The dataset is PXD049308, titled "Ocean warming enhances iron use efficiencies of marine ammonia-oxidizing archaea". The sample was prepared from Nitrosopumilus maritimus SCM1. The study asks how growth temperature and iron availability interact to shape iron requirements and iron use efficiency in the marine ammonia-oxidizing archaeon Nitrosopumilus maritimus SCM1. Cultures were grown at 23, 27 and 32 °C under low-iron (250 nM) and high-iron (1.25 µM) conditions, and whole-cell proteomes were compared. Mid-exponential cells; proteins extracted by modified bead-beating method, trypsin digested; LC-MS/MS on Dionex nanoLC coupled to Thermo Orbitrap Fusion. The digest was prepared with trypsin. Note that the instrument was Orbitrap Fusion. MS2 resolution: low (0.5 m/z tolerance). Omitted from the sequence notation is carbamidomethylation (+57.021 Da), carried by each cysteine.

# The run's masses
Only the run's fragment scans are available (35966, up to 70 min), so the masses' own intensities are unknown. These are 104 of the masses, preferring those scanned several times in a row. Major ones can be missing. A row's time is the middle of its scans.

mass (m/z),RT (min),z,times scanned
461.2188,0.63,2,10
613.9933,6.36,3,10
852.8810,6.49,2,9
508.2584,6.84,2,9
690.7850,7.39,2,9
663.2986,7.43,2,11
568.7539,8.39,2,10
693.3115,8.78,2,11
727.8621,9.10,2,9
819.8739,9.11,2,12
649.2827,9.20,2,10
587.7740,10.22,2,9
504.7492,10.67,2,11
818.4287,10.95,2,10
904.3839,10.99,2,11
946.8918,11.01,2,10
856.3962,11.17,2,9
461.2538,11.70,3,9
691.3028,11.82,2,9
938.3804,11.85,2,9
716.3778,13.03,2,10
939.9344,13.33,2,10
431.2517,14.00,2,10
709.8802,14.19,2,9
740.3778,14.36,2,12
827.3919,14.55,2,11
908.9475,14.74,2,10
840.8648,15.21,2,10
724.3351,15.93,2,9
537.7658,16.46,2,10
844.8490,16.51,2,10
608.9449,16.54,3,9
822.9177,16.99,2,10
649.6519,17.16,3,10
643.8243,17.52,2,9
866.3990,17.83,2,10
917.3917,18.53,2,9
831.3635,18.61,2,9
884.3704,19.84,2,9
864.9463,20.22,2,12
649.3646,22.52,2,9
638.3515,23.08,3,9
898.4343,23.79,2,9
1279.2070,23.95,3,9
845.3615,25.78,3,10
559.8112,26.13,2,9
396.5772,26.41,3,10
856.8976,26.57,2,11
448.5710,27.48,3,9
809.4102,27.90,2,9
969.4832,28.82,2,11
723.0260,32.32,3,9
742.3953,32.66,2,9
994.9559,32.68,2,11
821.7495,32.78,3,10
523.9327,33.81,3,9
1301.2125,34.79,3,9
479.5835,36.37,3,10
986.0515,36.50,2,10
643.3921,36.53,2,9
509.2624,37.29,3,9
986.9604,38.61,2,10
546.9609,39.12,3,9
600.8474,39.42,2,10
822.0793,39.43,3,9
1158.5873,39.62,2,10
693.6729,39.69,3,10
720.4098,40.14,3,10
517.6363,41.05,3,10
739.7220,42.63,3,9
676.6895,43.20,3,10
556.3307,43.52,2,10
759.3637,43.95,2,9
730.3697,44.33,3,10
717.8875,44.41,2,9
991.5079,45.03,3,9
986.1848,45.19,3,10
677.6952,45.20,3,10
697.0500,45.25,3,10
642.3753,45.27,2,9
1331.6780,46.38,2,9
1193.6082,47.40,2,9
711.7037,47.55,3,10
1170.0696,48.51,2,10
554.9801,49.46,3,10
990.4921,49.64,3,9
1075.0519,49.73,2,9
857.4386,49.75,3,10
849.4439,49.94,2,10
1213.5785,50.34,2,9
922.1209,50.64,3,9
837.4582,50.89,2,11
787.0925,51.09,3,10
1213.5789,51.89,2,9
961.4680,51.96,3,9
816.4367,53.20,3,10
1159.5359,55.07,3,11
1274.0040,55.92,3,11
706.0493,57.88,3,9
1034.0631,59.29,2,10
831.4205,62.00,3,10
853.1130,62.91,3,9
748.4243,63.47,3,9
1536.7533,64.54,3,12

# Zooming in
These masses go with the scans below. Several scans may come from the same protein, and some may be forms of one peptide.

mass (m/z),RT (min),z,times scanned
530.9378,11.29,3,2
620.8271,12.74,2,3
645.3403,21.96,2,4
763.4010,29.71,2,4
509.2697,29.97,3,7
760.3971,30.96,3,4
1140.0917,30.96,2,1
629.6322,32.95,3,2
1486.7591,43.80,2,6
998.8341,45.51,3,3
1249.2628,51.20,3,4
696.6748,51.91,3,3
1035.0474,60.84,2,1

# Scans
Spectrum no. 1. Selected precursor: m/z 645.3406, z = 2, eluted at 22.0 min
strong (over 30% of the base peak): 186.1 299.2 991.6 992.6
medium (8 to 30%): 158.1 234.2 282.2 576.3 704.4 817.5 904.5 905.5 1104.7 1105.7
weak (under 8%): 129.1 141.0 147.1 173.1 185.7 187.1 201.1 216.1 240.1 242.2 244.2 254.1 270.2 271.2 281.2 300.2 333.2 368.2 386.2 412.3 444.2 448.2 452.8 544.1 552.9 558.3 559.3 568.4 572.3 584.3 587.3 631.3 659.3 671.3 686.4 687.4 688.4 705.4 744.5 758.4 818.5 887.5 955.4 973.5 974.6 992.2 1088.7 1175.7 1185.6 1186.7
Annotation: y1 +K (147.1), y2 +S (234.2), y3 +V (333.2), y4 +D (448.2), y5 +Q (576.3), y6 +Q (704.4), y7 +L (817.5), y8 +S (904.5), y9 +S (991.6), y10 +I (1104.7), y10++ (552.9), y11 +A (1175.7), b2 +NA (186.1), b3 +I (299.2), b4 +S (386.2), y1-H2O (129.1), y2-H2O (216.1), y5-NH3 (559.3), y6-NH3 (687.4), y8-NH3 (887.5), y9-H2O (973.5), b3-H2O (281.2), b3-NH3 (282.2), b4-H2O (368.2), b6-H2O (568.4), a2 (158.1), a3 (271.2), y6-NH3 M+1 (688.4), y6 M+1 (705.4), y7 M+1 (818.5), y8 M+1 (905.5), y10 M+1 (1105.7)
Assignment: NAISSLQQDVSK, secure
From: Uncharacterized protein (Nmar_1651, A9A1N2)

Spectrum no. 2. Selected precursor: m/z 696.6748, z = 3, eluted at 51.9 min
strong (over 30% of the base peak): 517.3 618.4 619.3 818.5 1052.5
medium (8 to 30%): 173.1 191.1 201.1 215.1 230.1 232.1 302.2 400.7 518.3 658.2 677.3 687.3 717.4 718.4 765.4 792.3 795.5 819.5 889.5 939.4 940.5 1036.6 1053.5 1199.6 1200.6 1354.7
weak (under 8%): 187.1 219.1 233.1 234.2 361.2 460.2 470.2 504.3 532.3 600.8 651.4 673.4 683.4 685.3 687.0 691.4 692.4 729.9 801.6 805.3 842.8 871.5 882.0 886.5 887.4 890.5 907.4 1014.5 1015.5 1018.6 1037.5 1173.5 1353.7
Annotation: y2 +GR (232.1), y3 +E (361.2), y4 +V (460.2), y5 +G (517.3), y6 +T (618.4), y7 +V (717.4), y8 +T (818.5), y9 +A (889.5), y10 +F (1036.6), b2 +DN (230.1), b6 (677.3), b7 +D (792.3), b8 +F (939.4), b8++ (470.2), b9 +I (1052.5), b10 +F (1199.6), y2-NH3 (215.1), y9-H2O (871.5), y10-H2O (1018.6), b5-NH3 (532.3), b12-H2O (1353.7), y5 M+1 (518.3), y6 M+1 (619.3), y7 M+1 (718.4), y8 M+1 (819.5), y9 M+1 (890.5), b8 M+1 (940.5), y10 M+1 (1037.5), b9 M+1 (1053.5)
Assignment: DNGDFKDFIFATVTGVEGR, secure
From: Uncharacterized protein (Nmar_0373, A9A570)

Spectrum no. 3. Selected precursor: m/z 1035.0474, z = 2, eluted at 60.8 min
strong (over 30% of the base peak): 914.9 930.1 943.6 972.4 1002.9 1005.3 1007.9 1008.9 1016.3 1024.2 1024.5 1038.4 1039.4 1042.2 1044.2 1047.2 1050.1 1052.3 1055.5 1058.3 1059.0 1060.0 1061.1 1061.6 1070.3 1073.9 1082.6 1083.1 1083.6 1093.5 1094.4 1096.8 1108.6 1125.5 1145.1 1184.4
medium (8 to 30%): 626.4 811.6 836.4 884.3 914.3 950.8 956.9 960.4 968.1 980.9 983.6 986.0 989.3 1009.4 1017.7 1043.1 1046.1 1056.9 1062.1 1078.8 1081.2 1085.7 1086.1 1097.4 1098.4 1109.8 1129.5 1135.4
Annotation: y6 (626.4), y10 (1038.4)
Assignment: ESLPEFINTVLSLPPGAER, uncertain
From: Uncharacterized protein (Nmar_0373, A9A570), if the peptide is right

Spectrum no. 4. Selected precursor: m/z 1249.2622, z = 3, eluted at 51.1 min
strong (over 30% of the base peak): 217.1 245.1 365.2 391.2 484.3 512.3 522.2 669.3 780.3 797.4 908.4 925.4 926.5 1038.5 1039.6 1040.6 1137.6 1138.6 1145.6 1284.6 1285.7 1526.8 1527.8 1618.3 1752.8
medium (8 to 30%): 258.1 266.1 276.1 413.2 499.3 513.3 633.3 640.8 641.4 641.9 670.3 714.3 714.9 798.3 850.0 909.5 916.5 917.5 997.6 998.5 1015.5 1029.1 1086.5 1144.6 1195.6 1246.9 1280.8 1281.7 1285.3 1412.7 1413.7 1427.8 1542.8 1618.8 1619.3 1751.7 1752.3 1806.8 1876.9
Annotation: y2 +EK (276.1), y3 +D (391.2), y4 +M (522.2), y5 +F (669.3), y6 +Q (797.4), y7 +Q (925.4), y8 +I (1038.5), y9 +V (1137.6), y10 +F (1284.6), y11 +Q (1412.7), y15 (1876.9), y33++ (1751.7), b2 +FP (245.1), b4 +PA (413.2), b5 +V (512.3), b11 (1144.6), b14 +PAD (1427.8), b14++ (714.9), b15 +V (1526.8), y2-H2O (258.1), a2 (217.1), a5 (484.3), b5 M+1 (513.3), y5 M+1 (670.3), y6 M+1 (798.3), y7 M+1 (926.5), y8 M+1 (1039.6), y11 M+1 (1413.7), b15 M+1 (1527.8)
Assignment: FPPAVPIHNGNPADVGGGATADDYQFVIQQFMDEK, secure
From: 3-hydroxypropionate--CoA ligase [ADP-forming] (Nmar_1309, A9A2G6)

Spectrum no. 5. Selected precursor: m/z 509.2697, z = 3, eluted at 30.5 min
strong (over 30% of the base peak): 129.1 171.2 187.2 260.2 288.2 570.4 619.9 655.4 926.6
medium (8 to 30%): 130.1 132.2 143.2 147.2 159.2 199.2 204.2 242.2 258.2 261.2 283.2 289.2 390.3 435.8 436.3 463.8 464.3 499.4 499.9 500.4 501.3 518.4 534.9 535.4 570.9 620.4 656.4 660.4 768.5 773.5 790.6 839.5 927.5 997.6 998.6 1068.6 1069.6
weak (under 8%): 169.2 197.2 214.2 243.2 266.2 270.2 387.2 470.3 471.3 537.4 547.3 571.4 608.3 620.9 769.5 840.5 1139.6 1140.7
Annotation: y1 +K (147.2), y2 +G (204.2), y3 +W (390.3), y4 +Q (518.4), y5 +H (655.4), y6 +L (768.5), y7 +A (839.5), y8 +S (926.6), y8++ (463.8), y9 +A (997.6), y9++ (499.4), y10 +A (1068.6), y10++ (534.9), y11 +A (1139.6), y11++ (570.4), y12++ +V (619.9), b2 +TW (288.2), b3 +V (387.2), b9++ (436.3), y1-H2O (129.1), y2-NH3 (187.2), b2-H2O (270.2), a2 (260.2), W immonium (159.2), y5 M+1 (656.4), y6 M+1 (769.5), y7 M+1 (840.5), y8 M+1 (927.5), y9 M+1 (998.6), y10 M+1 (1069.6)
Assignment: TWVAAASALHQWGK, secure
From: 3-hydroxypropionate--CoA ligase [ADP-forming] (Nmar_1309, A9A2G6)

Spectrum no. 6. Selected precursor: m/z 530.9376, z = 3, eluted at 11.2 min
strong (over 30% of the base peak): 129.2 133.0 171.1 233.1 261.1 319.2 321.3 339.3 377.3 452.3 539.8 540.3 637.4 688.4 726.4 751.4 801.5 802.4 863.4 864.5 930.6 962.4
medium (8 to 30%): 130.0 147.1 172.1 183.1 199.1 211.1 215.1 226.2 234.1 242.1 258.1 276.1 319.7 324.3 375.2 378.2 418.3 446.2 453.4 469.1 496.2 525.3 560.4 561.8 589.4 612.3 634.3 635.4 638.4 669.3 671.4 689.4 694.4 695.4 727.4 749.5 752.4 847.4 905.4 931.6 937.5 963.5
Annotation: y1 +K (147.1), y2 +E (276.1), y3 +T (377.3), y4 +Y (540.3), y5 +P (637.4), y5++ (319.2), y6 +G (694.4), y7 +G (751.4), b2 +KP (226.2), b3 +L (339.3), b4 +L (452.3), b5 +C (612.3), b6 +G (669.3), b7 +G (726.4), y1-H2O (129.2), y9-NH3 (905.4), b3-H2O (321.3), prec-H2O+++ (525.3), y3 M+1 (378.2), b4 M+1 (453.4), y5 M+1 (638.4), b7 M+1 (727.4), y7 M+1 (752.4)
Assignment: KPLLCGGNGGPYTEK, secure
From: 3-hydroxypropionate--CoA ligase [ADP-forming] (Nmar_1309, A9A2G6)

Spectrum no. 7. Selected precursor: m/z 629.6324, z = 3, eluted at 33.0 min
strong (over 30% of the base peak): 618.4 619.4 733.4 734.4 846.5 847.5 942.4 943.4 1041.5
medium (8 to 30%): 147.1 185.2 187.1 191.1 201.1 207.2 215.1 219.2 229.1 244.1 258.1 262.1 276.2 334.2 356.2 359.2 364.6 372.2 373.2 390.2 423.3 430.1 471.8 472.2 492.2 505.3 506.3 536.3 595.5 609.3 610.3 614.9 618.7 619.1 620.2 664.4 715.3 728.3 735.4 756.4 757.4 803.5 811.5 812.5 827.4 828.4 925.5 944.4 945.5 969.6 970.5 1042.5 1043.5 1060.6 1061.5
Annotation: y1 +K (147.1), y2 +D (262.1), y3 +Q (390.2), y4 +D (505.3), y5 +L (618.4), y6 +D (733.4), y7 +L (846.5), y9 +DV (1060.6), b2 +VE (229.1), b5 +HEN (609.3), b6 +F (756.4), b7 +A (827.4), b8 +D (942.4), b8++ (471.8), b9 +V (1041.5), y3-H2O (372.2), y3-NH3 (373.2), y7-H2O (828.4), a2 (201.1), y4 M+1 (506.3), y6 M+1 (734.4), b6 M+1 (757.4), y7 M+1 (847.5), b8 M+1 (943.4), b9 M+1 (1042.5), y9 M+1 (1061.5)
Assignment: VEHENFADVLDLDQDK, secure
From: Uncharacterized protein (Nmar_0373, A9A570)

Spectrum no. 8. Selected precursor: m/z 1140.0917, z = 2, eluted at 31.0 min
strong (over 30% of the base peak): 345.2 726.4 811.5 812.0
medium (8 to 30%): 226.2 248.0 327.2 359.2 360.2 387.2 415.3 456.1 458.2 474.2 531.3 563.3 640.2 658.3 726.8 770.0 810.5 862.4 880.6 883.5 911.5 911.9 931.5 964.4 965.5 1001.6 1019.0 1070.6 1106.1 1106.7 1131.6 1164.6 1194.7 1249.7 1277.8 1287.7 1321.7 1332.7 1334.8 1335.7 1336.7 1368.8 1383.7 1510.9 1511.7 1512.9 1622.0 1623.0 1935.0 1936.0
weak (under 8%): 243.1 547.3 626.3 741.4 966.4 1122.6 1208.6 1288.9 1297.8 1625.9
Annotation: y2 +TK (248.0), y3 +P (345.2), y4 +I (458.2), y7 +SPV (741.4), y12 (1368.8), y14 +PR (1622.0), y14++ (811.5), y18++ (1019.0), b2 +IE (243.1), b4 +VN (456.1), b6 +SD (658.3), b8 +PR (911.5), b13++ (770.0), b14 +S (1625.9), b17 +PVI (1935.0), y3-H2O (327.2), b6-H2O (640.2), a8 (883.5), y14 M+1 (1623.0), b17 M+1 (1936.0)
Assignment: IEVNSDPRPGYYFSPVIPTK, probable
From: Uncharacterized protein (Nmar_1651, A9A1N2)

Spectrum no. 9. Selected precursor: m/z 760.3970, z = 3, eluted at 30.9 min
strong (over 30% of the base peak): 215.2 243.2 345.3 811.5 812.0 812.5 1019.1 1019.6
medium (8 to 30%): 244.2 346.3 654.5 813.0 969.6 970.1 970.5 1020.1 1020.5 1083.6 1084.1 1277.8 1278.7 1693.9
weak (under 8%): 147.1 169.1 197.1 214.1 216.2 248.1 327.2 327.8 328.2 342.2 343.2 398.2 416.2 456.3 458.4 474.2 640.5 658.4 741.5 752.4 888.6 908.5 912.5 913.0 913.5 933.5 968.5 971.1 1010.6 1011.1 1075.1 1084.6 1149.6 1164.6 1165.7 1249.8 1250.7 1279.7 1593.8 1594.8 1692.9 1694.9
The same neutral mass as scan 8, at another charge and at about the same time. The peaks in common include that scan's b4, b6, y2, y3, y4, y7, y14++ and y18++.
Annotation: y1 +K (147.1), y2 +T (248.1), y3 +P (345.3), y4 +I (458.4), y6 +PV (654.5), y6++ (327.8), y7 +S (741.5), y8 +F (888.6), y14++ (811.5), y16++ +SD (912.5), y17++ +N (969.6), y18++ +V (1019.1), y19++ +E (1083.6), b2 +IE (243.2), b3 +V (342.2), b4 +N (456.3), b6 +SD (658.4), y3-H2O (327.2), a2 (215.2)
Assignment: IEVNSDPRPGYYFSPVIPTK, secure
From: Uncharacterized protein (Nmar_1651, A9A1N2)

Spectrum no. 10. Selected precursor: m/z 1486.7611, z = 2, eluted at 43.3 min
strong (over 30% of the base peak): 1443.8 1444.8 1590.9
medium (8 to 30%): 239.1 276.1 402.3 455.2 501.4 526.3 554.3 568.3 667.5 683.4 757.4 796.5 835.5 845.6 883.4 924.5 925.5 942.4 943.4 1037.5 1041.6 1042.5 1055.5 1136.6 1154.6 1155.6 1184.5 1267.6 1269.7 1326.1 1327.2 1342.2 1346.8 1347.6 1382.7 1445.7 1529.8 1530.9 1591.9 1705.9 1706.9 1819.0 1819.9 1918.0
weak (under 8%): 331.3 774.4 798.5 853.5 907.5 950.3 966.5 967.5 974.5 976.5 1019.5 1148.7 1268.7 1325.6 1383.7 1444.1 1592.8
Annotation: y3 +ALK (331.3), y4 +A (402.3), y5 +V (501.4), y9 (845.6), y10 +E (974.5), y12 +SS (1148.7), y14 +PT (1346.8), y15 +P (1443.8), y16 +F (1590.9), y17 +D (1705.9), y17++ (853.5), y18 +L (1819.0), y19 +V (1918.0), y26++ (1325.6), b5 (568.3), b6 +V (667.5), b7 +E (796.5), b8 +S (883.4), b10 +TA (1055.5), b11 +V (1154.6), b12 +L (1267.6), b13 +D (1382.7), b14 +F (1529.8), b9-H2O (966.5), b9-NH3 (967.5), b10-H2O (1037.5), b11-H2O (1136.6), b11 M+1 (1155.6), b12 M+1 (1268.7), b13 M+1 (1383.7), b14 M+1 (1530.9), y16 M+1 (1591.9), y17 M+1 (1706.9), y18 M+1 (1819.9)
Assignment: IPIEDVESTAVLDFPPTSSEGTADVAALK, secure
From: Uncharacterized protein (Nmar_1651, A9A1N2)

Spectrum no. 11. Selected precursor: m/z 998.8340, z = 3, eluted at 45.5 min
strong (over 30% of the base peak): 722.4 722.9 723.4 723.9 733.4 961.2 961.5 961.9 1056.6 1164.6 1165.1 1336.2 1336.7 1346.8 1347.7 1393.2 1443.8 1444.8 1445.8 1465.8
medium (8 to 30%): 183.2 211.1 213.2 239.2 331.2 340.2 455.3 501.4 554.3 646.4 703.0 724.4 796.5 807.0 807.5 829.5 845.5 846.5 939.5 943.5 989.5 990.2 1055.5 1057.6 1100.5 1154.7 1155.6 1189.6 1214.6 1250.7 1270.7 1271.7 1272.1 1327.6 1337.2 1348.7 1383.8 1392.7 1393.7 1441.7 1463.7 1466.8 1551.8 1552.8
Against scan 10, this peptide measures about 21.97 Da heavier. The peaks in common include scan 10's b7, b10, y3, y5, y9, y14 and y15. Moved by the same mass, divided by the ion's charge: that scan's b14 to 1551.8, y26++ to 1336.2.
Annotation: y3 +ALK (331.2), y5 +VA (501.4), y9 (845.5), y14 (1346.8), y15 +P (1443.8), y15++ (722.4), y21++ (1056.6), y23++ +ES (1164.6), y25++ +DV (1271.7), y26++ +E (1336.2), y27++ +I (1392.7), y28++ +P (1441.7), b2 +IP (211.1), b7 (796.5), b10 +STA (1055.5), b13++ +VLD[Cation:Na] (703.0), b14 +F (1551.8), y23-H2O++ (1155.6), y27-H2O++ (1383.8), a2 (183.2), b11 or b22++ (1154.7), y14 M+1 (1347.7), y15 M+1 (1444.8), b14 M+1 (1552.8)
Assignment: IPIEDVESTAVLDFPPTSSEGTADVAALK with a sodium ion in place of a proton (+21.982 Da); the site is not settled, probable
From: Uncharacterized protein (Nmar_1651, A9A1N2)

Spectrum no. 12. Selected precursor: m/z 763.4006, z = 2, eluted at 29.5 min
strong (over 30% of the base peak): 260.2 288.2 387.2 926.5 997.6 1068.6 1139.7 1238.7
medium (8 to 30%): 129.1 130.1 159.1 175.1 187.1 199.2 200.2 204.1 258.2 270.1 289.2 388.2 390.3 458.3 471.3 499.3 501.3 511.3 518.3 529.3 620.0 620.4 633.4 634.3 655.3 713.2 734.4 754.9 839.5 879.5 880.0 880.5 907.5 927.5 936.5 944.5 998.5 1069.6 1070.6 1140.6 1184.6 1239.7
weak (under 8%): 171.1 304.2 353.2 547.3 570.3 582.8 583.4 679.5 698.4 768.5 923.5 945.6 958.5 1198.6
Same neutral mass as scan 5, in a different charge state. The peaks in common include scan 5's y7, y8, y9, y9++, y10, y11, y11++ and y12++.
Annotation: y2 +GK (204.1), y3 +W (390.3), y4 +Q (518.3), y5 +H (655.3), y6 +L (768.5), y7 +A (839.5), y8 +S (926.5), y9 +A (997.6), y9++ (499.3), y10 +A (1068.6), y11 +A (1139.7), y11++ (570.3), y12 +V (1238.7), y12++ (620.0), b2 +TW (288.2), b3 +V (387.2), b4 +A (458.3), b5 +A (529.3), y1-H2O (129.1), y2-NH3 (187.1), b2-H2O (270.1), b5-H2O (511.3), b6-NH3 (583.4), a2 (260.2), y4-NH3 or a5 (501.3), W immonium (159.1), b3 M+1 (388.2), y8 M+1 (927.5), y9 M+1 (998.5), y10 M+1 (1069.6), y11 M+1 (1140.6), y12 M+1 (1239.7)
Assignment: TWVAAASALHQWGK, secure
From: 3-hydroxypropionate--CoA ligase [ADP-forming] (Nmar_1309, A9A2G6)

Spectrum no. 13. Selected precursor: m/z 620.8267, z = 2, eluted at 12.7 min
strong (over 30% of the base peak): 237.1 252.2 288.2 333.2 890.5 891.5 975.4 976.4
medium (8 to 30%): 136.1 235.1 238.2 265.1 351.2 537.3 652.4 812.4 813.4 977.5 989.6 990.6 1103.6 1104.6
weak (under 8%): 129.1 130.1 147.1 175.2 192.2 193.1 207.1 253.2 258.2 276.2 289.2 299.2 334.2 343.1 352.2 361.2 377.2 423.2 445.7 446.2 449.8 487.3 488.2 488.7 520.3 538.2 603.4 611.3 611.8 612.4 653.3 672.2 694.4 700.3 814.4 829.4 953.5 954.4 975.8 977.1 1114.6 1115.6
Annotation: y1 +R (175.2), y2 +L (288.2), y5 +YQD (694.4), y7 +PV (890.5), y8 +V (989.6), y9 +N (1103.6), b2 +HN (252.2), b3 +V (351.2), b8 (953.5), b2-NH3 (235.1), b3-H2O (333.2), prec-H2O++ (611.8), Y immonium (136.1), b3 M+1 (352.2), y7 M+1 (891.5), b8 M+1 (954.4), y8 M+1 (990.6), y9 M+1 (1104.6)
Assignment: HNVPVYQDLR, secure
From: 3-hydroxypropionate--CoA ligase [ADP-forming] (Nmar_1309, A9A2G6)

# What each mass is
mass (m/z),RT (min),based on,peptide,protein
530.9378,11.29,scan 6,KPLLCGGNGGPYTEK,Nmar_1309
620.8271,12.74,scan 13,HNVPVYQDLR,Nmar_1309
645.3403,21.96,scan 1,NAISSLQQDVSK,Uncharacterized protein (A9A1N2)
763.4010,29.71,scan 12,TWVAAASALHQWGK,Nmar_1309
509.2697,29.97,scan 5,TWVAAASALHQWGK,Nmar_1309
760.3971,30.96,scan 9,IEVNSDPRPGYYFSPVIPTK,Uncharacterized protein (A9A1N2)
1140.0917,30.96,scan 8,IEVNSDPRPGYYFSPVIPTK,Uncharacterized protein (A9A1N2)
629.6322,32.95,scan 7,VEHENFADVLDLDQDK,Uncharacterized protein (A9A570)
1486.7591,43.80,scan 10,IPIEDVESTAVLDFPPTSSEGTADVAALK,Uncharacterized protein (A9A1N2)
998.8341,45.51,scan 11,"IPIEDVESTAVLDFPPTSSEGTADVAALK and a sodium ion in place of a proton (+21.982 Da), position not fixed by the fragments",Uncharacterized protein (A9A1N2)
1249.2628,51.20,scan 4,FPPAVPIHNGNPADVGGGATADDYQFVIQQFMDEK,Nmar_1309
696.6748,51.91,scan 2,DNGDFKDFIFATVTGVEGR,Uncharacterized protein (A9A570)
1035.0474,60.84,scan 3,ESLPEFINTVLSLPPGAER (uncertain),"Uncharacterized protein (A9A570), if the peptide is right"

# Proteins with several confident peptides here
- Scans 1, 8, 9, 10 and 11: 3 peptides of Uncharacterized protein (Nmar_1651, A9A1N2). These scans cover residues 109-128 and 149-189 of its 230 residues.
- Scans 2 and 7: 2 peptides of Uncharacterized protein (Nmar_0373, A9A570). These scans cover residues 19-37 and 84-99 of its 169 residues. Scan 3 may belong here too.
- Scans 4, 5, 6, 12 and 13: 4 peptides of 3-hydroxypropionate--CoA ligase [ADP-forming] (Nmar_1309, A9A2G6). These scans cover residues 589-623, 656-670 and 678-701 of its 705 residues.